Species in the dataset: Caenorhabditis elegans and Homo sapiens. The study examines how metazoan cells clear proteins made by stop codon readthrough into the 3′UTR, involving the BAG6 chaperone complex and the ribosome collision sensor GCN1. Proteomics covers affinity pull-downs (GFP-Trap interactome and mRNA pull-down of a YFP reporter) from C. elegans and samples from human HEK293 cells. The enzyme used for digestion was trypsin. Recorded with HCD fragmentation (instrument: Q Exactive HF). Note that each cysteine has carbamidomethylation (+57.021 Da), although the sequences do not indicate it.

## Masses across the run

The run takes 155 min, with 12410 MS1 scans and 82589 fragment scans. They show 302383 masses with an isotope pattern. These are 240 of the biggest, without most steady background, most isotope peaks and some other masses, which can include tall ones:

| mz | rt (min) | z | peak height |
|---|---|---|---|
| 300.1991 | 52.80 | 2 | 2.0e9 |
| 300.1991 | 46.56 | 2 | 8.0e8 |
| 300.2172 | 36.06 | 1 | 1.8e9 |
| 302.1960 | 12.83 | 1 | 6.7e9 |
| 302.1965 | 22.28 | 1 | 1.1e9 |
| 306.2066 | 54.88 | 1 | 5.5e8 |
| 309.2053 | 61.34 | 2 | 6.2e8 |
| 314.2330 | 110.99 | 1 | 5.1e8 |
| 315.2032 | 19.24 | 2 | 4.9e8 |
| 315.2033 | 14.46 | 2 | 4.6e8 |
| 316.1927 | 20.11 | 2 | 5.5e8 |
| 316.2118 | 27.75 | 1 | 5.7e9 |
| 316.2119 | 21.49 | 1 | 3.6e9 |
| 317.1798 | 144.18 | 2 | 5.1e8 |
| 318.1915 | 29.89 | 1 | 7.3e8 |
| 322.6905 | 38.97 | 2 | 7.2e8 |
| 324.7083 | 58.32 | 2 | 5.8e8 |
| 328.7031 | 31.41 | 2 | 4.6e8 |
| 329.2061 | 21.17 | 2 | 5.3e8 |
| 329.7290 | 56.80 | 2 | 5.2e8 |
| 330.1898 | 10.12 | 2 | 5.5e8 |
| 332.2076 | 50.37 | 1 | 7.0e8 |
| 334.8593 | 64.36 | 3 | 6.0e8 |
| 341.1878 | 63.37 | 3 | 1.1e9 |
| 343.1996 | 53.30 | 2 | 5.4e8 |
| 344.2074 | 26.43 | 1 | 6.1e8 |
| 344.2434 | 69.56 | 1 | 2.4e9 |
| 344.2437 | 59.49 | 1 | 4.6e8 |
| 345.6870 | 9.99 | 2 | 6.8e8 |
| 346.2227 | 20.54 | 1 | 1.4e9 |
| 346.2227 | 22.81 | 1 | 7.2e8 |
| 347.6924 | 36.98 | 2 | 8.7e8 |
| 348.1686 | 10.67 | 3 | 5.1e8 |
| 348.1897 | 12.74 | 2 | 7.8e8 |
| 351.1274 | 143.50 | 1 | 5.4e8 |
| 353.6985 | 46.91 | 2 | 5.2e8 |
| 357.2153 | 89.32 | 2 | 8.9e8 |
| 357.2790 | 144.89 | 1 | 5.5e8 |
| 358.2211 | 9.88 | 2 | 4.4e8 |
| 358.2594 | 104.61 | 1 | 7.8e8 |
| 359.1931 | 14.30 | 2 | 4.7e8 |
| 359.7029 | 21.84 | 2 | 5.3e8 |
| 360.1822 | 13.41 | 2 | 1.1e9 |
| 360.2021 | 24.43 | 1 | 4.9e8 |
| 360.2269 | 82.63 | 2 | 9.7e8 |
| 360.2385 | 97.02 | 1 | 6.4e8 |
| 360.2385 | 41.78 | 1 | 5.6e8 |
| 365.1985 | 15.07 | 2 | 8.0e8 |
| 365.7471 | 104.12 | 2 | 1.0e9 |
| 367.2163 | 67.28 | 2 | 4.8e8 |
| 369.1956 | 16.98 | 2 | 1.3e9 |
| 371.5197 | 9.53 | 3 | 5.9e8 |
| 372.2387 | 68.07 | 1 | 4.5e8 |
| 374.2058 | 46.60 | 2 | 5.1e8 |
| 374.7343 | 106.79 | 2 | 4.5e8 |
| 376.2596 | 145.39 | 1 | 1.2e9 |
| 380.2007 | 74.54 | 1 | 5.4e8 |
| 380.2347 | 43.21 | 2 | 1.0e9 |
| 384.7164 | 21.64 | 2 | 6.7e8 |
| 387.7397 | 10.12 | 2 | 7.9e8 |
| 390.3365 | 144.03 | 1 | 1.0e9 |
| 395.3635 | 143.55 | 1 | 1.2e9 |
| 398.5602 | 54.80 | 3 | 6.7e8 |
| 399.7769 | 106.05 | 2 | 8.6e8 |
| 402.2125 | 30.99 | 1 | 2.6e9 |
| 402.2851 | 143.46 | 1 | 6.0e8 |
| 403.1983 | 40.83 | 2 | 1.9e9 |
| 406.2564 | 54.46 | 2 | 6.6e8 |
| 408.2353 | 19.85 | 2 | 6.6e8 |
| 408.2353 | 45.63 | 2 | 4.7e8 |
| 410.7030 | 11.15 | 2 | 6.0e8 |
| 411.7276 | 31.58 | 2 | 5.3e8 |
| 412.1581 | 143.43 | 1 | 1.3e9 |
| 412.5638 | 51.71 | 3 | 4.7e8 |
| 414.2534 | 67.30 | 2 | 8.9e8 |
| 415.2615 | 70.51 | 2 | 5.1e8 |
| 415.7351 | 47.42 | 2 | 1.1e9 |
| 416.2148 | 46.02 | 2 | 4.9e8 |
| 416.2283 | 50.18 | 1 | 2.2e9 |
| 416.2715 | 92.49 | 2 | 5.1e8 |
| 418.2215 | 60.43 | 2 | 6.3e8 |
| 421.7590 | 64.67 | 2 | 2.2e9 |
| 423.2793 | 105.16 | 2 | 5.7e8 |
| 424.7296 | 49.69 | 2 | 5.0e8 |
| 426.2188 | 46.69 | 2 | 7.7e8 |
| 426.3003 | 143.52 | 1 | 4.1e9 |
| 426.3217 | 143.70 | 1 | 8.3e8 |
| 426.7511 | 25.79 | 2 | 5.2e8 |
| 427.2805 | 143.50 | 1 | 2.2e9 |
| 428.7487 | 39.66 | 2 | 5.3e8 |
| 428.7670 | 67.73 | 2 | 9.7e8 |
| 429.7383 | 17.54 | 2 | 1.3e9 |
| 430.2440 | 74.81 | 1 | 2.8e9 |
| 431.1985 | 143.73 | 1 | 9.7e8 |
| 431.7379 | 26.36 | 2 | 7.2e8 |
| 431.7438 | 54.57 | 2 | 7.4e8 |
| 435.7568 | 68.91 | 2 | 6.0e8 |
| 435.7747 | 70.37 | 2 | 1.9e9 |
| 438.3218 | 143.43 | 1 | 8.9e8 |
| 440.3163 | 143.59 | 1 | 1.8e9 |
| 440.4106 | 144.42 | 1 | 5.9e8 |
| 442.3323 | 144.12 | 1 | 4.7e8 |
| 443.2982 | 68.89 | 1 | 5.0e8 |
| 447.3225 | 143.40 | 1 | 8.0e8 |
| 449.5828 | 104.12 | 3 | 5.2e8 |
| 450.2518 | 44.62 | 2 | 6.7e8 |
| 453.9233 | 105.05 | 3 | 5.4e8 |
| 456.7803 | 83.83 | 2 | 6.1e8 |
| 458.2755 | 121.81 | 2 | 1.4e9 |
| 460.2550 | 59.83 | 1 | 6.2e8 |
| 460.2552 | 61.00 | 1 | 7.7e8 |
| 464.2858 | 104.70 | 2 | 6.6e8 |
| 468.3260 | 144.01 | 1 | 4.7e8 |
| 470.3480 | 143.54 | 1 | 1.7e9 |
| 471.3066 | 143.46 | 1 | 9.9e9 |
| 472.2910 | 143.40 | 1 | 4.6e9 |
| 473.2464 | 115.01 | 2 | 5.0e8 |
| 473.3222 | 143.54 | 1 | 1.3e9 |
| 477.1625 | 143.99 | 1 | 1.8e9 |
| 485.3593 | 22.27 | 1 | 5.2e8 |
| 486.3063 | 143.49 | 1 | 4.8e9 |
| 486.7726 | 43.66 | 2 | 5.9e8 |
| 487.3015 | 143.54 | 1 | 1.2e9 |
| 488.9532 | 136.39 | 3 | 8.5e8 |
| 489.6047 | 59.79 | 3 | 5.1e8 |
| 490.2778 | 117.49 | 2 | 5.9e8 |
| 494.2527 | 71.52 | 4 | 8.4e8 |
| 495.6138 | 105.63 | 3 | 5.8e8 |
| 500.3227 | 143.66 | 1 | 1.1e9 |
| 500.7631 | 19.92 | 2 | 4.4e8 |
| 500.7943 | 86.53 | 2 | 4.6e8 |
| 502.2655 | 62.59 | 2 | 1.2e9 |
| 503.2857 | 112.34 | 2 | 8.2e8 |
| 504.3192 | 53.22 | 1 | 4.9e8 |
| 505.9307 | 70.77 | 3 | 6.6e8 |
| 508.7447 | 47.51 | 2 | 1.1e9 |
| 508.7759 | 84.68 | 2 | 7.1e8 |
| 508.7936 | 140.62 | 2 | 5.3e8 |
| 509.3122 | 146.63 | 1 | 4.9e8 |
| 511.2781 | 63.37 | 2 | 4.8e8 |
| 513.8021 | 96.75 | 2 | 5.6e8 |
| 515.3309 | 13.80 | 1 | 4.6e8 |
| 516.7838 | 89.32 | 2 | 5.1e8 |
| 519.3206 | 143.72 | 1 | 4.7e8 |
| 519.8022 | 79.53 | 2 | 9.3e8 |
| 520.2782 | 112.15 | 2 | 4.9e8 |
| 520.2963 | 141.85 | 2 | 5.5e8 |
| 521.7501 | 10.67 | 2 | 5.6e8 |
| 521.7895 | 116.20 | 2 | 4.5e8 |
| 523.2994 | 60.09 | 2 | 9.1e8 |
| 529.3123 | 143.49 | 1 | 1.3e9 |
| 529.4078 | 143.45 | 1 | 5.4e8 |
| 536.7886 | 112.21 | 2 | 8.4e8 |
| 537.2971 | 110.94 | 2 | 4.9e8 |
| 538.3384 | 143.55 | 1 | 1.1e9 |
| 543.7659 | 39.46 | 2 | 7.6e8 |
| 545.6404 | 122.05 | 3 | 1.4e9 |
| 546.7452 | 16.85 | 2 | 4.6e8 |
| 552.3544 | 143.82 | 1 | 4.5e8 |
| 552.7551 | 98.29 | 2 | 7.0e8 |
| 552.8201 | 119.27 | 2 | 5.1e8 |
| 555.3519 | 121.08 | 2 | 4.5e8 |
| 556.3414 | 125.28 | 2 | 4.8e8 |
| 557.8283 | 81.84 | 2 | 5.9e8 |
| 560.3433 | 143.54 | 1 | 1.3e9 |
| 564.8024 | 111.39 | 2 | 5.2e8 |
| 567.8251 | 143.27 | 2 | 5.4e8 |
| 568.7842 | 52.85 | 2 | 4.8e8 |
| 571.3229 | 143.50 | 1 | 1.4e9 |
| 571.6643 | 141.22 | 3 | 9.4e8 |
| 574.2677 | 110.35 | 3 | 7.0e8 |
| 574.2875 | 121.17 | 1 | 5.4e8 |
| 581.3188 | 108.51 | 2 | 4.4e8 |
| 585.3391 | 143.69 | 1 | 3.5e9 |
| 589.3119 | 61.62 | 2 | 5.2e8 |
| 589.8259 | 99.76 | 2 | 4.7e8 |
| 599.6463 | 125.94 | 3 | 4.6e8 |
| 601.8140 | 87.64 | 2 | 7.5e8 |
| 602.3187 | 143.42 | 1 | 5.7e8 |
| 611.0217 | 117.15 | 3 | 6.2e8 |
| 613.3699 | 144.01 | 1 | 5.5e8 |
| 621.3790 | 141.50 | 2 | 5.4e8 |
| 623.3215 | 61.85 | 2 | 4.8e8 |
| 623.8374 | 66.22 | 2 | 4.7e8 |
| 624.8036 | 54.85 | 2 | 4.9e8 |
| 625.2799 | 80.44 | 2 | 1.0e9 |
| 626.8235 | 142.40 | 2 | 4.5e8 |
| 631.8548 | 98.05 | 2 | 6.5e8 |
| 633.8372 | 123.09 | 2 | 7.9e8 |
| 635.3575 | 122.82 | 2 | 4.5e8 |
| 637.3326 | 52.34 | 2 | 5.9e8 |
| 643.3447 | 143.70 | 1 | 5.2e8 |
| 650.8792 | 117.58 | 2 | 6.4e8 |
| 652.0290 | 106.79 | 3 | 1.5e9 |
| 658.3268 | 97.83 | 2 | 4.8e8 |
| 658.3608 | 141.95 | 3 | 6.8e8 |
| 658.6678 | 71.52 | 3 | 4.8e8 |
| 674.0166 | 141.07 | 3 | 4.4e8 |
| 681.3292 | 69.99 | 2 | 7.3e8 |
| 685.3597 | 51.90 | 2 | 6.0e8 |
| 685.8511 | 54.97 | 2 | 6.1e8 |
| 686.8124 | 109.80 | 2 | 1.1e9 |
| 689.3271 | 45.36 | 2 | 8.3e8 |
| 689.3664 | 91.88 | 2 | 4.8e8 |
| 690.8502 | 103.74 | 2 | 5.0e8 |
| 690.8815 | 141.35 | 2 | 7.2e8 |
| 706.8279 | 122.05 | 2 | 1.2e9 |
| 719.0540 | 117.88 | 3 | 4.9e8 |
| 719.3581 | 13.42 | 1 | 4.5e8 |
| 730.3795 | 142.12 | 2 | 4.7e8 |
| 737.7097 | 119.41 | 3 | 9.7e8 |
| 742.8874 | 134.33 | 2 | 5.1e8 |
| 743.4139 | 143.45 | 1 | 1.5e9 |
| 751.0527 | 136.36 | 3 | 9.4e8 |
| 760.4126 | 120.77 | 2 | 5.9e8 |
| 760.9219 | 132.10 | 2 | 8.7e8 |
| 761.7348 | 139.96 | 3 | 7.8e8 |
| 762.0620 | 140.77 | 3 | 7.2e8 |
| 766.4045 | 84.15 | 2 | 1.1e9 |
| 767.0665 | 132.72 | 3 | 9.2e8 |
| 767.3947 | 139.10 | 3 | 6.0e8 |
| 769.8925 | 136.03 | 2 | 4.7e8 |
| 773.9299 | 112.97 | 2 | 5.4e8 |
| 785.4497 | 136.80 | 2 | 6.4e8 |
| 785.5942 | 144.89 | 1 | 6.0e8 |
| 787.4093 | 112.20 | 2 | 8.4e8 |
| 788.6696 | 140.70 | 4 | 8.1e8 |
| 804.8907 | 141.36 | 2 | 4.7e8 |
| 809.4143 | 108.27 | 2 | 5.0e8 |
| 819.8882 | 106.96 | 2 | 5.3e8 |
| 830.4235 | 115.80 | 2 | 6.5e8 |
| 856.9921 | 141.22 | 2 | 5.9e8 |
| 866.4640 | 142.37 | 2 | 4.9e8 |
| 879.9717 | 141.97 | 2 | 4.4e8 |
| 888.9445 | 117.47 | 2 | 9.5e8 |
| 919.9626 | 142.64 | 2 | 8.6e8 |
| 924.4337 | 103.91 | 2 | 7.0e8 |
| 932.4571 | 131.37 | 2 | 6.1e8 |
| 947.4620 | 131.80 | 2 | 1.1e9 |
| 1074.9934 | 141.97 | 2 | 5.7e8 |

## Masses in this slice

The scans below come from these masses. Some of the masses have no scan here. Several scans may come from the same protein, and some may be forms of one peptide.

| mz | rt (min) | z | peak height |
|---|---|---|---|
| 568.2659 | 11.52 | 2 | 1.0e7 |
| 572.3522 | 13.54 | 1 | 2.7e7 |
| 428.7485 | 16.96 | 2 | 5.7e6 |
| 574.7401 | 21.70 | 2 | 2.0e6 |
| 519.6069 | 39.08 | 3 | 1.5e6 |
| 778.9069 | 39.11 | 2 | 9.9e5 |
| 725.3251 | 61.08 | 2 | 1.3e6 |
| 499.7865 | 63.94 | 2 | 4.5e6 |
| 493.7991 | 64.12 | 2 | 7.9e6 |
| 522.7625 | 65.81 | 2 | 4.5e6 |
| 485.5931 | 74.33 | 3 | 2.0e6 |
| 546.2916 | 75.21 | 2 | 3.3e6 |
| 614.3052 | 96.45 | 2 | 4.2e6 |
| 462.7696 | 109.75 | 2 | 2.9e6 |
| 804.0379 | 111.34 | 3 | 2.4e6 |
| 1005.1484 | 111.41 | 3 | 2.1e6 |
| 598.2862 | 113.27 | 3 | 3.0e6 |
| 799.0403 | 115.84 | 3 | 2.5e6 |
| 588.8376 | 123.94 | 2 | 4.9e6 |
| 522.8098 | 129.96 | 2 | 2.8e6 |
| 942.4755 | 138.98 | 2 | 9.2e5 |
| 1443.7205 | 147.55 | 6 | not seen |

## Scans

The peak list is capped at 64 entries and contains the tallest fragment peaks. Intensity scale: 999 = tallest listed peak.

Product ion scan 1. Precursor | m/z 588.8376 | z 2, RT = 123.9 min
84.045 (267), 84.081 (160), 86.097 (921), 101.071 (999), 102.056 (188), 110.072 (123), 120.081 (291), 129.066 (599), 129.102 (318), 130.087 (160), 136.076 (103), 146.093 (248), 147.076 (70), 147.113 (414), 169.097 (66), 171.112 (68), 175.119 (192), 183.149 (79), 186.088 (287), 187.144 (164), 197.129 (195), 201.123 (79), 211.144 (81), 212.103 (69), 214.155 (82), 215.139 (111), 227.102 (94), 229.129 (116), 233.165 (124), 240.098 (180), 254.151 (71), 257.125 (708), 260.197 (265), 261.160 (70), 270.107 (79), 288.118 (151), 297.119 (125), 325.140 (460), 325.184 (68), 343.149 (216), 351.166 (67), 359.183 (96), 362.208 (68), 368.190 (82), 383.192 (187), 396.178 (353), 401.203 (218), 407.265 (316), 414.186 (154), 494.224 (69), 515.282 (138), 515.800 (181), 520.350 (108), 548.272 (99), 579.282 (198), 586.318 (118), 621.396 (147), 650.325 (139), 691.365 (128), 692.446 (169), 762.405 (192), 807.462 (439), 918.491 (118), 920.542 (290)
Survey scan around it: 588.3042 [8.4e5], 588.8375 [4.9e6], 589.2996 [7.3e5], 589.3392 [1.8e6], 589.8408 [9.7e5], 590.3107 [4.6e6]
Top hit: AGQIDATLFLK
Certainty: 0.99
From: COP9 signalosome complex subunit 6 (csn-6, Q95PZ0)
Annotation:
imm. Q-NH3	84.05
imm. K-NH3	84.08
imm. L/I	86.10
a_2	101.07
imm. F	120.08
b_2	129.07
y_1-H2O	129.10
y_1-NH3	130.09
y_1	147.11
internal-GQ	186.09
internal-TL-CO	187.14
internal-TL-H2O	197.13
internal-TL	215.14
a_3	229.13
internal-LF-CO	233.17
b_3-NH3	240.10
b_3	257.13
y_2	260.20
internal-LF	261.16
internal-DAT-H2O	270.11
internal-DAT	288.12
internal-TLF	362.21
internal-IDAT	401.20
y_3	407.27
y_9-H2O++	515.80
y_4	520.35
y_5	621.40
y_7	807.46
y_8	920.54

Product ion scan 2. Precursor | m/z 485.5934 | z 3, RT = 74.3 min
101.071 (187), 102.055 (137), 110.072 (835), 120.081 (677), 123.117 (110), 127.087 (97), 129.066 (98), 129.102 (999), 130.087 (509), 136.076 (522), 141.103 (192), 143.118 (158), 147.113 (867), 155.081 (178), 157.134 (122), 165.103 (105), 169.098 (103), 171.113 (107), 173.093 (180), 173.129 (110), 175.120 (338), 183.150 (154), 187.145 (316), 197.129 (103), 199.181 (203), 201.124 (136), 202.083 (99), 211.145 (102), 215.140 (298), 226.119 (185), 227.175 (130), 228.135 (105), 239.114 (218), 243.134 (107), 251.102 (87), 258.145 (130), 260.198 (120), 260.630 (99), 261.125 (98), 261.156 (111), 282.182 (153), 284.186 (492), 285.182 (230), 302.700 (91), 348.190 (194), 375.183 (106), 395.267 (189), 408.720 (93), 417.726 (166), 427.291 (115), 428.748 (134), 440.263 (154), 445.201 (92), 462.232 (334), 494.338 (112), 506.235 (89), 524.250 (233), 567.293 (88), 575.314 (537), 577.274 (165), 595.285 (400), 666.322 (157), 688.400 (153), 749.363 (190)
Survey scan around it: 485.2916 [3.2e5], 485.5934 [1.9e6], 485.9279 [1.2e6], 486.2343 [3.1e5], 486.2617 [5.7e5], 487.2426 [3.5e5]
Top hit: HTLDGAATLLNSNK
Certainty: 0.99
From: MOB-like protein phocein (mob-4, P34349)
Annotation:
imm. H	110.07
y_1-H2O	129.10
y_1-NH3	130.09
y_1	147.11
b_2	239.11
y_2	261.16
y_3	348.19
b_8-H2O++	375.18
y_4-NH3	445.20
y_4	462.23
b_5-H2O	506.24
b_5	524.25
a_6	567.29
y_5	575.31
b_6-H2O	577.27
b_6	595.29
b_7	666.32
y_6	688.40
b_8-H2O	749.36

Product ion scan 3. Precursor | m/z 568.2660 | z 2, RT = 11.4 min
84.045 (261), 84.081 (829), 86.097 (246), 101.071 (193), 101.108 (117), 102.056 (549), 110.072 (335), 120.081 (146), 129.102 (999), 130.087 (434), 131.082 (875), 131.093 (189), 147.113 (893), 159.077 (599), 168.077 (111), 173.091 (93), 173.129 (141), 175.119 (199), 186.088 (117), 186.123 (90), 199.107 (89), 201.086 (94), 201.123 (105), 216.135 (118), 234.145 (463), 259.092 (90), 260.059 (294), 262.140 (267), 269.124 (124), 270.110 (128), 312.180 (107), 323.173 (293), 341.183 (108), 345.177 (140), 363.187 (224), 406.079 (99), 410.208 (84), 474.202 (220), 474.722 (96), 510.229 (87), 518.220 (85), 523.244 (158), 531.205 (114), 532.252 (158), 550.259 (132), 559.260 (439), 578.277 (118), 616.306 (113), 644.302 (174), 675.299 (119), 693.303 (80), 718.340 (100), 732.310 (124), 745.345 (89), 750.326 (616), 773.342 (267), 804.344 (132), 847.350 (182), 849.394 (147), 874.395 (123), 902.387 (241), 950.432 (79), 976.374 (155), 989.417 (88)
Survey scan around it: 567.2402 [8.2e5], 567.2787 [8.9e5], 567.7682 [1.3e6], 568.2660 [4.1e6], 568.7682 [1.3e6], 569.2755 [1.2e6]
Top hit: RDSDGIEESK
Certainty: 0.98
From: Phospholipase (pld-1, G5EDU3)
Annotation:
imm. E-H2O	84.05
imm. K-NH3	84.08
imm. L/I	86.10
imm. K	101.11
imm. E	102.06
y_1-H2O	129.10
y_1-NH3	130.09
y_1	147.11
y_2-H2O	216.14
y_2	234.15
y_3-H2O	345.18
y_3	363.19
precursor-H2O++	559.26
a_6	616.31
b_6	644.30
a_7	745.35
b_7	773.34
b_8	902.39
b_9	989.42
Another precursor seems to contribute: QGTVGDNTTDK/2 at m/z 568.26, with b_2 186.09, y_2 262.14, y_5 578.28, y_6 693.30, y_7 750.33, y_8 849.39, b_9 874.40

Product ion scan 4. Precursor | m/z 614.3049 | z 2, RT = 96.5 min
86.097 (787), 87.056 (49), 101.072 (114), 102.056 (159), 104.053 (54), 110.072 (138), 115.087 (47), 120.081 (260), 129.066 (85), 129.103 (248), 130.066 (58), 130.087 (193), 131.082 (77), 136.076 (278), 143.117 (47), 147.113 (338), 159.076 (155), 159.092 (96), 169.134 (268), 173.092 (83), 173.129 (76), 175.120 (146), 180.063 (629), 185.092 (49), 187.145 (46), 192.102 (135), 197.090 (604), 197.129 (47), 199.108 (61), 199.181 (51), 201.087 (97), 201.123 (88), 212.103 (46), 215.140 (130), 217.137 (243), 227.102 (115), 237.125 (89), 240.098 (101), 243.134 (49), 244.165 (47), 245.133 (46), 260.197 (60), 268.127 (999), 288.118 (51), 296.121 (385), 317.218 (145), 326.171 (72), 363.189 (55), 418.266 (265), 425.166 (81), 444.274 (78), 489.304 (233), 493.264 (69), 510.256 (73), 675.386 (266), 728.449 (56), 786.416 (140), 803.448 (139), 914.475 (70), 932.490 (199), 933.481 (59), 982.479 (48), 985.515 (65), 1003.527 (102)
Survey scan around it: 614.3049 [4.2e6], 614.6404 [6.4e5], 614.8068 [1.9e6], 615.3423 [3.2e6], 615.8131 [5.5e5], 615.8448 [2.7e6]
Top hit: IMEETIFTDK at M+1
Certainty: 0.60
Not ruled out: none of these, 0.40
From: Phospholipase (pld-1, G5EDU3), if the peptide is right
Annotation:
imm. L/I	86.10
imm. E	102.06
imm. M	104.05
imm. F	120.08
y_1-H2O	129.10
y_1-NH3	130.09
y_1	147.11
a_2	217.14
b_2	245.13
y_3	363.19
y_4	510.26
y_8	982.48

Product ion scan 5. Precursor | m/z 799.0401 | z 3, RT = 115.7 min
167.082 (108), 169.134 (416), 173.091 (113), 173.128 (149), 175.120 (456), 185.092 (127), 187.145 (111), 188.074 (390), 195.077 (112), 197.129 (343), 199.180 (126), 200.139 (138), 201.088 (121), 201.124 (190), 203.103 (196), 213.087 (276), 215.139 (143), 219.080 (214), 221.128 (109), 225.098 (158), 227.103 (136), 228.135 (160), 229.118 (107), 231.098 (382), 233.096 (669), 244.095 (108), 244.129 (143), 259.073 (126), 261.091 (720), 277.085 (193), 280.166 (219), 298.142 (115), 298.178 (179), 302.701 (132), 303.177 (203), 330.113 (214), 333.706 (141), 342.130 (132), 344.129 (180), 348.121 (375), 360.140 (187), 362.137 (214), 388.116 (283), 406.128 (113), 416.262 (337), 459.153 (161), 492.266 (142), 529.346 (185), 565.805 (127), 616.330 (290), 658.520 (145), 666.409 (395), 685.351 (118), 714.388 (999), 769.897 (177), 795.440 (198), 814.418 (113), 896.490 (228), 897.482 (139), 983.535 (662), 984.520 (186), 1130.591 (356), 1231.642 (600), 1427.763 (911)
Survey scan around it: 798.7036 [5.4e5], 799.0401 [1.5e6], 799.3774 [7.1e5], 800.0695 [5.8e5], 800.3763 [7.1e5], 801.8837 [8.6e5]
Top hit: METEEM[Oxidation]AEPVTFSTEHLLQR at M+1
Certainty: 0.98
From: COP9 signalosome complex subunit 6 (csn-6, Q95PZ0)
Annotation:
internal-PV-CO	169.13
internal-AE-CO	173.09
internal-VT-CO	173.13
y_1	175.12
internal-PV	197.13
internal-AE	201.09
internal-VT	201.12
internal-ET-CO	203.10
internal-ET-H2O	213.09
internal-M[Oxidation]A	219.08
internal-EP	227.10
internal-ET	231.10
a_2	233.10
internal-EM[Oxidation]-H2O	259.07
b_2	261.09
internal-EM[Oxidation]	277.09
internal-PVT-H2O	280.17
internal-AEP	298.14
internal-PVT	298.18
y_2	303.18
internal-EM[Oxidation]A-H2O	330.11
y_5++	333.71
internal-ETE-H2O	342.13
b_3-H2O	344.13
internal-EM[Oxidation]A	348.12
internal-ETE	360.14
b_3	362.14
internal-EEM[Oxidation]-H2O	388.12
internal-EEM[Oxidation]	406.13
y_3	416.26
y_8++	492.27
y_4	529.35
y_9++	565.81
y_10++	616.33
y_5	666.41
y_12++	714.39
y_13-H2O++	769.90
y_6	795.44
y_14++	814.42
y_7	896.49
y_8	983.54
y_9	1130.59
y_10	1231.64
y_12	1427.76

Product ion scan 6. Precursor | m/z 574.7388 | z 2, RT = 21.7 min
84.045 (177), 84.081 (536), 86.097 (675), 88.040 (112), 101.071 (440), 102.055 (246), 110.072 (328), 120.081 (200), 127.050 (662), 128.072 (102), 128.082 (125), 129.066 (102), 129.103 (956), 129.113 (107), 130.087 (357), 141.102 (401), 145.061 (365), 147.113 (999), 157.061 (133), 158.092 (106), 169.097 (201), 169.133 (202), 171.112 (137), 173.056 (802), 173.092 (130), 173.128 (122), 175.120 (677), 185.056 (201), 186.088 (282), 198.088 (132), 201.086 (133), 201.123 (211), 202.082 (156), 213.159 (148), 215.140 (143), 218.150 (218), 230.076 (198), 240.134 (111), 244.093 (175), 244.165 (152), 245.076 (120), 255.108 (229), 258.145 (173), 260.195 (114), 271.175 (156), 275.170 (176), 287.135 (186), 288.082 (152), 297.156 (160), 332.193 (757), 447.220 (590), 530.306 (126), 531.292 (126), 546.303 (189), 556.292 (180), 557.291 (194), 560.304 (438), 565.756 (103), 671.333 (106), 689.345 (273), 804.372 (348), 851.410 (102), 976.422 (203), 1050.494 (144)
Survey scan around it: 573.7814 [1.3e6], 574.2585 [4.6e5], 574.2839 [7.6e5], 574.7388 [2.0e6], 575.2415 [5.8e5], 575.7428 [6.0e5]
Top hit: GDGDDEIDGGAK
Certainty: 0.99
From: Phospholipase (pld-1, G5EDU3)
Annotation:
imm. E-H2O	84.05
imm. K-NH3	84.08
imm. L/I	86.10
imm. D	88.04
internal-GA-CO	101.07
imm. E	102.06
internal-GA	129.07
y_1-H2O	129.10
y_1-NH3	130.09
a_2	145.06
y_1	147.11
b_2	173.06
internal-GGA	186.09
y_2-NH3	201.12
a_3	202.08
y_2	218.15
b_3	230.08
internal-DE	245.08
y_3-NH3	258.15
y_3	275.17
internal-DGD	288.08
y_4	332.19
y_5	447.22
y_6	560.30
y_7-H2O	671.33
y_7	689.35
y_8	804.37
y_10	976.42

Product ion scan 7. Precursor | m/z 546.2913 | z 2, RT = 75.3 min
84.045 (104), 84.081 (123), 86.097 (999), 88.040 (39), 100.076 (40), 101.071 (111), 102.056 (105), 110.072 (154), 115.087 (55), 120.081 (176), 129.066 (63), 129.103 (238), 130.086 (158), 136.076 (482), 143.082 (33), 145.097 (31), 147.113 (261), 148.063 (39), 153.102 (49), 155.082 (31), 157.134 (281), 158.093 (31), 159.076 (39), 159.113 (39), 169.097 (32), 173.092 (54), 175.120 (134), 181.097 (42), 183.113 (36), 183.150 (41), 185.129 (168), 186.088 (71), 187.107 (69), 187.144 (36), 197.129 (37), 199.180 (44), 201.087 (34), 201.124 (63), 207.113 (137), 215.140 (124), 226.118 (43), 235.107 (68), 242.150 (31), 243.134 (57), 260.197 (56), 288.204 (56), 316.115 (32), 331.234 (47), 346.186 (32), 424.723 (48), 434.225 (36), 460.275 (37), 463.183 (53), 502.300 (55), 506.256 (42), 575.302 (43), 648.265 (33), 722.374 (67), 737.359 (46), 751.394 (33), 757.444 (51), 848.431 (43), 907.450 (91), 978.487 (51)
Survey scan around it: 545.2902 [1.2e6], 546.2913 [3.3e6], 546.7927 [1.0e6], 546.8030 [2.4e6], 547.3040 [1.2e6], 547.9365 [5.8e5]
Top hit: LAGQFDEAIK
Certainty: 0.99
From: Coiled-coil and C2 domain-containing protein 1-like (ccct-1, Q9U2M8)
Annotation:
imm. E-H2O	84.05
imm. K-NH3	84.08
imm. L/I	86.10
imm. D	88.04
imm. Q	101.07
imm. E	102.06
imm. F	120.08
internal-AG	129.07
y_1-H2O	129.10
y_1-NH3	130.09
y_1	147.11
a_2	157.13
internal-GQ-CO	158.09
internal-EA-CO	173.09
b_2	185.13
internal-GQ	186.09
internal-EA	201.09
b_3	242.15
y_2	260.20
internal-DEA	316.12
y_3	331.23
y_4	460.28
internal-FDEA	463.18
y_5	575.30
y_6	722.37
y_8	907.45
y_9	978.49

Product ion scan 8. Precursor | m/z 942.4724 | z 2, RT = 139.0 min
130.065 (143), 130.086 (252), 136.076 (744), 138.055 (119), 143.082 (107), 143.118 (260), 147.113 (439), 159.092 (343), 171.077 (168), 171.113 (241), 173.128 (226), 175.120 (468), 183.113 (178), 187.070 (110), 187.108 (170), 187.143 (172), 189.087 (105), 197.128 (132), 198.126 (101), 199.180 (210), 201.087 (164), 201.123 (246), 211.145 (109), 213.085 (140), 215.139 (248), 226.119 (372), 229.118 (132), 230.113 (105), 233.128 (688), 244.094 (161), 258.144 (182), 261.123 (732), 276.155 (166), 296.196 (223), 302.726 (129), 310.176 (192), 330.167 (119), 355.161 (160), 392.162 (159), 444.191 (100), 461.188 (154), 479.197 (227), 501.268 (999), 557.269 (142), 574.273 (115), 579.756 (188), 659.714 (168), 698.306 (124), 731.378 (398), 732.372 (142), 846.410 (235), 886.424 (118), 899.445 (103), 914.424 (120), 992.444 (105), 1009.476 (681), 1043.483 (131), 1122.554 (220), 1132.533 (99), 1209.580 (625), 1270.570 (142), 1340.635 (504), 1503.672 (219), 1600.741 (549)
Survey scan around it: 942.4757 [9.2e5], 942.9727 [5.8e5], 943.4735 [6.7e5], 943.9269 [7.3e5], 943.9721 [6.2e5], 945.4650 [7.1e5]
Top hit: GIIPYMSIYDTQQQAR
Certainty: 0.99
From: Phospholipase (pld-1, G5EDU3)
Annotation:
imm. Y	136.08
a_2	143.12
b_2	171.11
y_1	175.12
internal-PYM	392.16
internal-PYMS	479.20
y_6	731.38
y_7	846.41
y_8-NH3	992.44
y_8	1009.48
y_9	1122.55
y_10	1209.58
y_11	1340.64
y_12	1503.67
y_13	1600.74

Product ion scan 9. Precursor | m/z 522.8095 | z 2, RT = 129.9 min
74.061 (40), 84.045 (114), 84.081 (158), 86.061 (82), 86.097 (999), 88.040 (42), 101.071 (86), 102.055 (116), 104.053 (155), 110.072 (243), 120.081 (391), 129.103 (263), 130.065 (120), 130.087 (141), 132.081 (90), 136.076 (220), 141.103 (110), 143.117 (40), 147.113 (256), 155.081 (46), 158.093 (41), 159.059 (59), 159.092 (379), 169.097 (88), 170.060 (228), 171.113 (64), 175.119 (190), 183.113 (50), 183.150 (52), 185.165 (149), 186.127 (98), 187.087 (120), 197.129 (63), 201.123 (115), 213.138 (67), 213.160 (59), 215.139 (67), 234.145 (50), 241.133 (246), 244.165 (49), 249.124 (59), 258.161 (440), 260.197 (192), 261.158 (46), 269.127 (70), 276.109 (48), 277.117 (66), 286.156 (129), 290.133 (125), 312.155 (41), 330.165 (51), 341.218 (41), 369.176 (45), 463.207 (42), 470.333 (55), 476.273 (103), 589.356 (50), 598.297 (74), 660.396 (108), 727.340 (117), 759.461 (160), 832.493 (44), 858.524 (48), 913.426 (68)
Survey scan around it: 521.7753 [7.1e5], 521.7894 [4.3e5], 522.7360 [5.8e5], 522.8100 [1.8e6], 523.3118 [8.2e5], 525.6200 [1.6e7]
Top hit: WVVALSELK
Certainty: 0.99
From: Serine/threonine-protein kinase mrck-1 (mrck-1, O01583)
Annotation:
imm. E-H2O	84.05
imm. K-NH3	84.08
imm. L/I	86.10
imm. E	102.06
y_1-H2O	129.10
y_1-NH3	130.09
y_1	147.11
imm. W	159.09
a_2	258.16
y_2	260.20
b_2	286.16
internal-LSE-H2O	312.16
internal-LSE	330.17
y_4	476.27
y_5	589.36
y_6	660.40
y_7	759.46
y_8	858.52

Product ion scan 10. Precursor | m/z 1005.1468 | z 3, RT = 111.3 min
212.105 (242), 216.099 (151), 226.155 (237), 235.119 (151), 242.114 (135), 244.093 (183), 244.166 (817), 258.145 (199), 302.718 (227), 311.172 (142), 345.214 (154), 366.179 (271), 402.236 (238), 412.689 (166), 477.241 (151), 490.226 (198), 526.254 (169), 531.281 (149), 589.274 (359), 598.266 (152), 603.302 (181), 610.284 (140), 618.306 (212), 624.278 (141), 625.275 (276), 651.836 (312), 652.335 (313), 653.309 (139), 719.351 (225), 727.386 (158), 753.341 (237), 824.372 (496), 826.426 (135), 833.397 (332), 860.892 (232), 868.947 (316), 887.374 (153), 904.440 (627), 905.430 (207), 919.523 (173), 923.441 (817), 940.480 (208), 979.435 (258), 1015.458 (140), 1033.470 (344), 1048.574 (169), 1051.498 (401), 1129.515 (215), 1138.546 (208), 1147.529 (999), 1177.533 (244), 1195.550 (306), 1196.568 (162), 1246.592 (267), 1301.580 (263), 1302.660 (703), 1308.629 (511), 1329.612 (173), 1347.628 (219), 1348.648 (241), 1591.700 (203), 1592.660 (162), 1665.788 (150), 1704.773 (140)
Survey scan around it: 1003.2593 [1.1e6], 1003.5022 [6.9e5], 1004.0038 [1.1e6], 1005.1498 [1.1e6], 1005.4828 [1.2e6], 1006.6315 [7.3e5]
Top hit: EVHMQQAVQSGILDETVNEANTSEGTPK at M+1
Certainty: 0.99
From: Phospholipase (pld-1, G5EDU3)
Annotation:
internal-QS	216.10
y_2-H2O	226.16
internal-NE	244.09
y_2	244.17
internal-SGI	258.15
y_3	345.21
b_3	366.18
y_4	402.24
b_7++	412.69
b_9++	526.25
y_5	531.28
b_11-H2O++	589.27
y_6	618.31
b_5	625.28
y_7	719.35
b_6	753.34
b_7	824.37
y_8	833.40
y_9	904.44
b_8-H2O	905.43
b_8	923.44
y_10-H2O	1015.46
y_10	1033.47
b_9	1051.50
y_11-H2O	1129.52
b_10	1138.55
y_11	1147.53
b_11-H2O	1177.53
b_11	1195.55
y_12	1246.59
b_12	1308.63
y_13-H2O	1329.61
y_13	1347.63
y_15	1591.70
b_15	1665.79
y_16	1704.77

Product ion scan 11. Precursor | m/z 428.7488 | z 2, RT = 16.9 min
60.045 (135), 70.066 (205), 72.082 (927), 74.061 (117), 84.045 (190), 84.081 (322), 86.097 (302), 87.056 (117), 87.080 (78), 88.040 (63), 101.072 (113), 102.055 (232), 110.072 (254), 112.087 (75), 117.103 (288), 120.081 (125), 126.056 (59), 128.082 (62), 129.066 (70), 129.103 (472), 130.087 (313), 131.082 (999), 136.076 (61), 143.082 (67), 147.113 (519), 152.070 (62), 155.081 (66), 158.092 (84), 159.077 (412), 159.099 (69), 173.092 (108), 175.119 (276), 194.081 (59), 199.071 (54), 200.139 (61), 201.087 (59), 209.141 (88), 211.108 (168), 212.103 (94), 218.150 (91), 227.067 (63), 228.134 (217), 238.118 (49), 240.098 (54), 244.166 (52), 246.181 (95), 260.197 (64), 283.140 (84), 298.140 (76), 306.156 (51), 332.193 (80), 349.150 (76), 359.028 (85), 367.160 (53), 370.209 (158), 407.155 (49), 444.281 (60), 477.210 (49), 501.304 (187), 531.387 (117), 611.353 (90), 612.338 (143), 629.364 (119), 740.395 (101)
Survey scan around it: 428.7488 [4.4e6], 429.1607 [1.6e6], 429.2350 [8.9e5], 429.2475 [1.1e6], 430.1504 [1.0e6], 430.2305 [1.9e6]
Top hit: VQQGPTVK
Certainty: 0.99
From: COP9 signalosome complex subunit 6 (csn-6, Q95PZ0)
Annotation:
imm. P	70.07
imm. V	72.08
imm. T	74.06
imm. Q-NH3	84.05
imm. K-NH3	84.08
imm. Q	101.07
y_1-H2O	129.10
y_1-NH3	130.09
y_1	147.11
a_2	200.14
b_2-NH3	211.11
b_2	228.13
y_2	246.18
internal-QGP	283.14
y_7-H2O++	370.21
y_4	444.28
y_5	501.30
y_6-H2O	611.35
y_6-NH3	612.34
y_6	629.36
y_7-NH3	740.40

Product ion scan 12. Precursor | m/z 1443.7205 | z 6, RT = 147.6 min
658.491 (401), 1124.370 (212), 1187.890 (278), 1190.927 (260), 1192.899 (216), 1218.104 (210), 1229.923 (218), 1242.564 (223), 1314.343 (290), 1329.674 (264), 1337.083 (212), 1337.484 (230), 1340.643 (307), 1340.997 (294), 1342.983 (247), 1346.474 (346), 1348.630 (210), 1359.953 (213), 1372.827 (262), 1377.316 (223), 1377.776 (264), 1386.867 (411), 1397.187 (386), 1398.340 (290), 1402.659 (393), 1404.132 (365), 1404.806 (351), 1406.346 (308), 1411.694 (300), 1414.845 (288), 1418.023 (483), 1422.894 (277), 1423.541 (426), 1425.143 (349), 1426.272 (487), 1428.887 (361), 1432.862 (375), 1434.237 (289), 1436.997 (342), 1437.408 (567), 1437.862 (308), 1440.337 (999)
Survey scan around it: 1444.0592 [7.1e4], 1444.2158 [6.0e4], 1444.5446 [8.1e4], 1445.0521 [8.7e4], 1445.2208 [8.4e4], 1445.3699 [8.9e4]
Top hit: unidentified

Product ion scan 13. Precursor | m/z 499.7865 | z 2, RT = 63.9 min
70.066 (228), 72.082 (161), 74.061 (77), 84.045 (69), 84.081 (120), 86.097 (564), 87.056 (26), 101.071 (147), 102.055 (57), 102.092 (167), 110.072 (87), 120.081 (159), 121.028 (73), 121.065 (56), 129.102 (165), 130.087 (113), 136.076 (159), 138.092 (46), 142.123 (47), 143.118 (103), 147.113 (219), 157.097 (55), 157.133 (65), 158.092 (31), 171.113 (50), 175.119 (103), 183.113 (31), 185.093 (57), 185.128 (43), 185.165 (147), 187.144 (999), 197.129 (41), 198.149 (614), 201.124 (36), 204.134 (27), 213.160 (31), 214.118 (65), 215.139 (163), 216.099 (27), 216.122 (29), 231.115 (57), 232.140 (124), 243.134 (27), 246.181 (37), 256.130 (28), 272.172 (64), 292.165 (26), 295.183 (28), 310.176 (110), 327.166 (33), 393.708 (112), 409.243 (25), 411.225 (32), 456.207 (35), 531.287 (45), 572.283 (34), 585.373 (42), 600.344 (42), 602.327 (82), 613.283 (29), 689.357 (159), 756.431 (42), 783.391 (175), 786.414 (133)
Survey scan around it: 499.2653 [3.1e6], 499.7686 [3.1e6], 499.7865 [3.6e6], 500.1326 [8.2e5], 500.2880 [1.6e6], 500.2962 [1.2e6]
Top hit: IVPSAALDGR
Certainty: 0.99
From: Serine/threonine-protein kinase mrck-1 (mrck-1, O01583)
Annotation:
imm. P	70.07
imm. V	72.08
imm. L/I	86.10
y_1-NH3	158.09
y_1	175.12
a_2	185.17
b_2	213.16
y_2	232.14
internal-PSA	256.13
internal-PSAA	327.17
y_8++	393.71
y_5	531.29
y_6	602.33
y_7	689.36
y_8	786.41

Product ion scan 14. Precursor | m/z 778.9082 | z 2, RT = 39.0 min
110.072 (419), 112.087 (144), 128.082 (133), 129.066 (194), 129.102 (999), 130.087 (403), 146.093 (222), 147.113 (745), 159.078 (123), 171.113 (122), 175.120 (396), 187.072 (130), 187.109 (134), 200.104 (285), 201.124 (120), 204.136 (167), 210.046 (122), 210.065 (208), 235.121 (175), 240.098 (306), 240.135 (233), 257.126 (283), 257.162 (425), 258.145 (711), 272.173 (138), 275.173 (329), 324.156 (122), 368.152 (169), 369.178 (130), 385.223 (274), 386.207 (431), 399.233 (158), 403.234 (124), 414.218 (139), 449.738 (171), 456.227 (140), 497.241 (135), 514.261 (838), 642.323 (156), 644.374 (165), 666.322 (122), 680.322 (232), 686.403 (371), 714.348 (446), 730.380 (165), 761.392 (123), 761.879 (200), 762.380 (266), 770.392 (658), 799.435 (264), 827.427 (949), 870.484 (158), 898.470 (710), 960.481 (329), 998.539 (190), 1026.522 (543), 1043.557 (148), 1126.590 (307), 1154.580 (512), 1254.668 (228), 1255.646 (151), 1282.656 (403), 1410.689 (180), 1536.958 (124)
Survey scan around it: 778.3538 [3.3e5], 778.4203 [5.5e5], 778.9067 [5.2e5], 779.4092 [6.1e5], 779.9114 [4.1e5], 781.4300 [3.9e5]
Top hit: RLEDEALAQQQQK
Certainty: 0.99
From: Serine/threonine-protein kinase mrck-1 (mrck-1, O01583)
Annotation:
imm. R-NH3	112.09
y_1-H2O	129.10
y_1-NH3	130.09
y_1	147.11
internal-AQ	200.10
internal-QQ	257.13
y_2-H2O	257.16
y_2-NH3	258.15
y_2	275.17
y_3-H2O	385.22
y_3-NH3	386.21
b_3	399.23
y_3	403.23
b_7++	414.22
b_8++	449.74
b_4-NH3	497.24
b_4	514.26
y_5-NH3	642.32
b_6	714.35
y_6	730.38
precursor-NH3++	770.39
a_7	799.44
b_7	827.43
b_8	898.47
b_9	1026.52
y_9	1043.56
a_10	1126.59
b_10	1154.58
b_11	1282.66
b_12	1410.69

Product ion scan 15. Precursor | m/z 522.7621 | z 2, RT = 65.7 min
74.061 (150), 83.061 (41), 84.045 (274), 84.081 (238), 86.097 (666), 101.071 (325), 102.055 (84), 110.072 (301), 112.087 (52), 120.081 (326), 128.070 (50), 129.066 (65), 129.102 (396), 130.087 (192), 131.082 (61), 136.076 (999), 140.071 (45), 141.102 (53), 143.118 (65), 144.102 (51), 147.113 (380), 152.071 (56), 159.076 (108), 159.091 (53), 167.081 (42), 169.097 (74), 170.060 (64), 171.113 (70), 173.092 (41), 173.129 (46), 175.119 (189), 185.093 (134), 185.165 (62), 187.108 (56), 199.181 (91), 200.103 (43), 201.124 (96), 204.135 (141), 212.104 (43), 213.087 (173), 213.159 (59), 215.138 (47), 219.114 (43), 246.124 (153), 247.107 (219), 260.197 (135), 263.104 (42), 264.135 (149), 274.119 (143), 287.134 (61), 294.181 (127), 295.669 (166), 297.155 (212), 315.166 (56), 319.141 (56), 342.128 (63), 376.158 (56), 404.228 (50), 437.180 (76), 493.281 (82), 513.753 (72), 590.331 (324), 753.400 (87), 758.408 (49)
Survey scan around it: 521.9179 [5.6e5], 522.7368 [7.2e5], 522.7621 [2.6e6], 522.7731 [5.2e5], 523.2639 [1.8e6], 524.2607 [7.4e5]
Top hit: QYYPAQFK
Certainty: 0.99
From: Intestinal acid PHOsphatase (pho-4, Q22525)
Annotation:
imm. Q-NH3	84.05
imm. K-NH3	84.08
a_1	101.07
imm. F	120.08
y_1-H2O	129.10
y_1-NH3	130.09
imm. Y	136.08
y_1	147.11
a_2	264.14
b_2-H2O	274.12
y_2	294.18
y_5++	295.67
internal-PAQ	297.16
y_3-H2O	404.23
b_3-H2O	437.18
y_4	493.28
precursor-H2O++	513.75
y_5	590.33
y_6	753.40

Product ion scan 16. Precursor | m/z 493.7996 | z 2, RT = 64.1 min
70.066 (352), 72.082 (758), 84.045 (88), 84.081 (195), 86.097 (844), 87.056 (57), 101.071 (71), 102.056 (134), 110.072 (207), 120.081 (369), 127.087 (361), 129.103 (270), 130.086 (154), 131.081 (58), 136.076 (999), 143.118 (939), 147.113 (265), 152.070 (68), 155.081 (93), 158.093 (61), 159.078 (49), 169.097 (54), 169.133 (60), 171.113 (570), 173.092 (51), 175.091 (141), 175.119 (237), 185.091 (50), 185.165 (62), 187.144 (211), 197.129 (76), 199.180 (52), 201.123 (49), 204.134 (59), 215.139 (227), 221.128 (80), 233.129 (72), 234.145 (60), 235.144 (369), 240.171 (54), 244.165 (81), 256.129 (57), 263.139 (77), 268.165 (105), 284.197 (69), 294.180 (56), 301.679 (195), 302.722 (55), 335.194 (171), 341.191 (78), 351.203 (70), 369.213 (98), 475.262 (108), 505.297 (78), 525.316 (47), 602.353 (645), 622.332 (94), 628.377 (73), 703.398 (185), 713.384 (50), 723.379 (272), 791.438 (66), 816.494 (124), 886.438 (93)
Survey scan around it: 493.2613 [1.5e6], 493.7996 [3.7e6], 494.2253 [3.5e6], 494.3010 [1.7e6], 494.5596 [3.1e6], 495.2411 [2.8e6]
Top hit: AVLTPGITSK
Certainty: 0.99
From: Phospholipase (pld-1, G5EDU3)
Annotation:
imm. P	70.07
imm. V	72.08
imm. K-NH3	84.08
imm. L/I	86.10
internal-PG-CO	127.09
y_1-H2O	129.10
y_1-NH3	130.09
a_2	143.12
y_1	147.11
internal-PG	155.08
b_2	171.11
internal-LT-CO	187.14
internal-LT-H2O	197.13
internal-LT	215.14
y_2	234.15
internal-TPG	256.13
internal-PGI	268.17
b_3	284.20
y_6++	301.68
y_3	335.19
internal-LTPG	369.21
y_5	505.30
y_6	602.35
y_7	703.40

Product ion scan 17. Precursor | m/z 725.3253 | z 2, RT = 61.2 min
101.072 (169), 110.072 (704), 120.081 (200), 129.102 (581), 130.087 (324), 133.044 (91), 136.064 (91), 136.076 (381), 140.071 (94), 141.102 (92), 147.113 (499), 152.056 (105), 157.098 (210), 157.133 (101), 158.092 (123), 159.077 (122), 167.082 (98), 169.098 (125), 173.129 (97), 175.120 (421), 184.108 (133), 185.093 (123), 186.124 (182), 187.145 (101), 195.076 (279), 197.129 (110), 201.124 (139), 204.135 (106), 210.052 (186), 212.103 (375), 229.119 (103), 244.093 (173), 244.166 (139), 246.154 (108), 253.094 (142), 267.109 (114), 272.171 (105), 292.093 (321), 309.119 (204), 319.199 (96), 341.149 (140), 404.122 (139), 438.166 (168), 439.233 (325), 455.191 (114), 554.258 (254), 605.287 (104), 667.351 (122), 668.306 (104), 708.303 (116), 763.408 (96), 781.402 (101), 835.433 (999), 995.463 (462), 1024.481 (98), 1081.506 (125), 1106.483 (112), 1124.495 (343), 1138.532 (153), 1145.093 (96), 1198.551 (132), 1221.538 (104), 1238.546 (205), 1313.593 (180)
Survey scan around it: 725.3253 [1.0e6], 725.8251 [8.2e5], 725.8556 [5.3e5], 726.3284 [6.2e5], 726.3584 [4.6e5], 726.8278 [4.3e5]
Top hit: NPNECPAIDYTR
Certainty: 0.99
From: MOB-like protein phocein (mob-4, P34349)
Annotation:
imm. C(cam)	133.04
imm. Y	136.08
internal-PA-CO	141.10
y_1-NH3	158.09
internal-PA	169.10
y_1	175.12
a_2	184.11
b_2-NH3	195.08
internal-ID-CO	201.12
b_2	212.10
internal-ID	229.12
internal-NE	244.09
b_3-NH3	309.12
internal-NEC	404.12
b_4-NH3	438.17
y_3	439.23
b_4	455.19
y_4	554.26
y_5	667.35
y_11++	668.31
y_7	835.43
y_8	995.46
y_9-H2O	1106.48
y_9	1124.50
y_10-NH3	1221.54
y_10	1238.55

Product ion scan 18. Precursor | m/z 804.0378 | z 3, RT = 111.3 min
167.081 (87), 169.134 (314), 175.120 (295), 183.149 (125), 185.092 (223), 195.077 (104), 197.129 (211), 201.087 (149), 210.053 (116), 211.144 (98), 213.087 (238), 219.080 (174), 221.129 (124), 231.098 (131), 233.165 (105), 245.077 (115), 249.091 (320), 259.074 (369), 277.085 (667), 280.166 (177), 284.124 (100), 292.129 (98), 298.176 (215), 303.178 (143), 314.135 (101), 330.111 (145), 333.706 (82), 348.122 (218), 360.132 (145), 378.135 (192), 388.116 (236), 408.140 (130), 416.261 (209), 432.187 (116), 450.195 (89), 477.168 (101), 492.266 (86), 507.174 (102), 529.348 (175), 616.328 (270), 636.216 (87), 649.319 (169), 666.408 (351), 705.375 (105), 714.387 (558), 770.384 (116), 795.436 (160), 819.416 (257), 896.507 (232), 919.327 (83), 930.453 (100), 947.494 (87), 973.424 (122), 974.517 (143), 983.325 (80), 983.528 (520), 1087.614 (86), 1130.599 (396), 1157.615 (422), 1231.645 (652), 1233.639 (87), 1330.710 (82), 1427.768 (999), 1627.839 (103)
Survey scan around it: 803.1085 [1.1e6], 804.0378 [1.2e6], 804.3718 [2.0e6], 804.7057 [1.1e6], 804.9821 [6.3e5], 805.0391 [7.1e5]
Top hit: M[Oxidation]ETEEM[Oxidation]AEPVTFSTEHLLQR
Certainty: 0.99
From: COP9 signalosome complex subunit 6 (csn-6, Q95PZ0)
Annotation:
internal-PV-CO	169.13
y_1	175.12
internal-PV	197.13
internal-AE	201.09
b_2-CH4SO	213.09
internal-M[Oxidation]A	219.08
internal-ET	231.10
a_2	249.09
b_2-H2O	259.07
b_2	277.09
internal-PVT-H2O	280.17
internal-PVT	298.18
y_2	303.18
b_3-CH4SO	314.14
internal-EM[Oxidation]A-H2O	330.11
y_5++	333.71
internal-EM[Oxidation]A	348.12
b_3	378.14
y_3	416.26
internal-EEM[Oxidation]A	477.17
y_8++	492.27
b_4	507.17
y_4	529.35
y_10++	616.33
b_5	636.22
y_5	666.41
y_12-H2O++	705.38
y_12++	714.39
y_13-NH3++	770.38
y_6	795.44
y_7	896.51
b_8	983.33
y_8	983.53
y_9	1130.60
y_10	1231.65
y_11	1330.71
y_12	1427.77
y_14	1627.84

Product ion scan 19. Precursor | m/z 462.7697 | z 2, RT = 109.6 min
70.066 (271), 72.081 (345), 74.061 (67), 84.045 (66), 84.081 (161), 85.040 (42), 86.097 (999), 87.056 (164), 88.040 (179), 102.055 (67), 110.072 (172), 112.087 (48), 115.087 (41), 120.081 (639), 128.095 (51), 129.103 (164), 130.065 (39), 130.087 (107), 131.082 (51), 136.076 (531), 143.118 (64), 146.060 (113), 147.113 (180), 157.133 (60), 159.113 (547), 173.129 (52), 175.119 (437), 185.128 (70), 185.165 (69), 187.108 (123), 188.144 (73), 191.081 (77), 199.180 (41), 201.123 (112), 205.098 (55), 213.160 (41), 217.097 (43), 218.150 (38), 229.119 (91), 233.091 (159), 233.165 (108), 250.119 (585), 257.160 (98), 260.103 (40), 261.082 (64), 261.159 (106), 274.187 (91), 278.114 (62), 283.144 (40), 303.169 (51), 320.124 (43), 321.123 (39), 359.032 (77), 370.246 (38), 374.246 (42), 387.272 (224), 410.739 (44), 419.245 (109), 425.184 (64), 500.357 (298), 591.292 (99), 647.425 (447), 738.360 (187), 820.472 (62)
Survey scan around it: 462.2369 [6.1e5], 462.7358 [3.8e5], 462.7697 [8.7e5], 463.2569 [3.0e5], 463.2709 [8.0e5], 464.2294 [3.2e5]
Top hit: NYFIIVR
Certainty: 0.99
From: Dynamin-1-like protein drp-1 (drp-1, Q8WQC9)
Annotation:
imm. V	72.08
imm. L/I	86.10
a_1	87.06
imm. R-NH3	112.09
imm. F	120.08
imm. Y	136.08
y_1	175.12
internal-IV-CO	185.17
internal-IV	213.16
internal-FI-CO	233.17
a_2	250.12
y_2-NH3	257.16
b_2-H2O	260.10
internal-FI	261.16
y_2	274.19
b_2	278.11
y_3-NH3	370.25
internal-FII	374.25
y_3	387.27
b_3	425.18
y_4	500.36
y_5	647.43

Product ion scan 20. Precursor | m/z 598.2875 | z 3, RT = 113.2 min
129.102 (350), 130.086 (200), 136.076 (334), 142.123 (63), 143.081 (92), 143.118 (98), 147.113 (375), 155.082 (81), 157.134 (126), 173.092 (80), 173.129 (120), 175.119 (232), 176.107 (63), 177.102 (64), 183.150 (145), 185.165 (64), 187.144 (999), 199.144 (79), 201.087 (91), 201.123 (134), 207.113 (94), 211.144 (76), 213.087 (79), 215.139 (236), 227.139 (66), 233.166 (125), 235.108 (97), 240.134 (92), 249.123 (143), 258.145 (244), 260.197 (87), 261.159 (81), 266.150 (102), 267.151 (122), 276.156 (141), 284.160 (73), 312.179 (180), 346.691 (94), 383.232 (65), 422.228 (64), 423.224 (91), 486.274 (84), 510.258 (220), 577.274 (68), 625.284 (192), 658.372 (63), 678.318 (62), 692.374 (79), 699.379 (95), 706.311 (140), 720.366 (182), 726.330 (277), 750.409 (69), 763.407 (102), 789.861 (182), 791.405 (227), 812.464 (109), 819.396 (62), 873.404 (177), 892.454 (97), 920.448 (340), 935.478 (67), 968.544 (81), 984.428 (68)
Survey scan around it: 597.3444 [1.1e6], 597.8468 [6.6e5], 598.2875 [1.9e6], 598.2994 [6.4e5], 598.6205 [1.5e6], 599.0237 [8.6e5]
Top hit: TIDRYAAEFTDSFEK
Certainty: 0.99
From: COP9 signalosome complex subunit 6 (csn-6, Q95PZ0)
Annotation:
y_1-H2O	129.10
y_1-NH3	130.09
imm. Y	136.08
internal-AA	143.08
y_1	147.11
internal-AE-CO	173.09
a_2	187.14
internal-AE	201.09
internal-YA-CO	207.11
b_2	215.14
internal-YA	235.11
internal-FT	249.12
y_2-H2O	258.15
y_2	276.16
y_3	423.22
y_4	510.26
y_5	625.28
a_6	692.37
b_6	720.37
y_6	726.33
a_7	763.41
y_13++	789.86
b_7	791.41
y_7	873.40
a_8	892.45
b_8	920.45
y_8-H2O	984.43

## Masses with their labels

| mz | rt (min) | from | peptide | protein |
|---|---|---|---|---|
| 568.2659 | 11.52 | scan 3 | RDSDGIEESK | pld-1 |
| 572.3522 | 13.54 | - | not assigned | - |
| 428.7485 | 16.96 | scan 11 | VQQGPTVK | csn-6 |
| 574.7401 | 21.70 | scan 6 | GDGDDEIDGGAK | pld-1 |
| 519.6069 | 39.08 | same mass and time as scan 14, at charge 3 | RLEDEALAQQQQK | mrck-1 |
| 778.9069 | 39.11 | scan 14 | RLEDEALAQQQQK | mrck-1 |
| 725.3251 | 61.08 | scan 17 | NPNECPAIDYTR | mob-4 |
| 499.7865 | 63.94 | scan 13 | IVPSAALDGR | mrck-1 |
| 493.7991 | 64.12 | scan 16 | AVLTPGITSK | pld-1 |
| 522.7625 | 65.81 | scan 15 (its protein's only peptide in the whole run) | QYYPAQFK | pho-4 (rests on one peptide) |
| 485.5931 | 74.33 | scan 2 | HTLDGAATLLNSNK | mob-4 |
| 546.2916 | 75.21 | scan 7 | LAGQFDEAIK | ccct-1 |
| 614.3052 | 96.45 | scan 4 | IMEETIFTDK at M+1 (uncertain) | pld-1, if the peptide is right |
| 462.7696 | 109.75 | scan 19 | NYFIIVR | drp-1 |
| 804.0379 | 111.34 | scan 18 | M[Oxidation]ETEEM[Oxidation]AEPVTFSTEHLLQR | csn-6 |
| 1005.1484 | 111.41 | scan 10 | EVHMQQAVQSGILDETVNEANTSEGTPK at M+1 | pld-1 |
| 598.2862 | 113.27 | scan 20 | TIDRYAAEFTDSFEK | csn-6 |
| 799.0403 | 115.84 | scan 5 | METEEM[Oxidation]AEPVTFSTEHLLQR at M+1 | csn-6 |
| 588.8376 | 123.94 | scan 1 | AGQIDATLFLK | csn-6 |
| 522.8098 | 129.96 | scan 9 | WVVALSELK | mrck-1 |
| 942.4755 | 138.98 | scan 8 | GIIPYMSIYDTQQQAR | pld-1 |
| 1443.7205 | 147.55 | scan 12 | not assigned | - |

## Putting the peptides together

- Scans 1, 5, 11, 18 and 20: 4 peptides of COP9 signalosome complex subunit 6 (csn-6, Q95PZ0). These scans cover residues 33-40, 65-84, 130-140 and 254-268 of its 426 residues.
- Scans 2 and 17: 2 peptides of MOB-like protein phocein (mob-4, P34349). These scans cover residues 115-140 of its 223 residues.
- Scans 3, 6, 8, 10 and 16: 5 peptides of Phospholipase (pld-1, G5EDU3). These scans cover residues 130-145, 265-274, 296-323, 976-987 and 1408-1417 of its 1427 residues. Scan 4 may belong here too.
- Scans 9, 13 and 14: 3 peptides of Serine/threonine-protein kinase mrck-1 (mrck-1, O01583). These scans cover residues 508-520, 1145-1153 and 1254-1263 of its 1592 residues.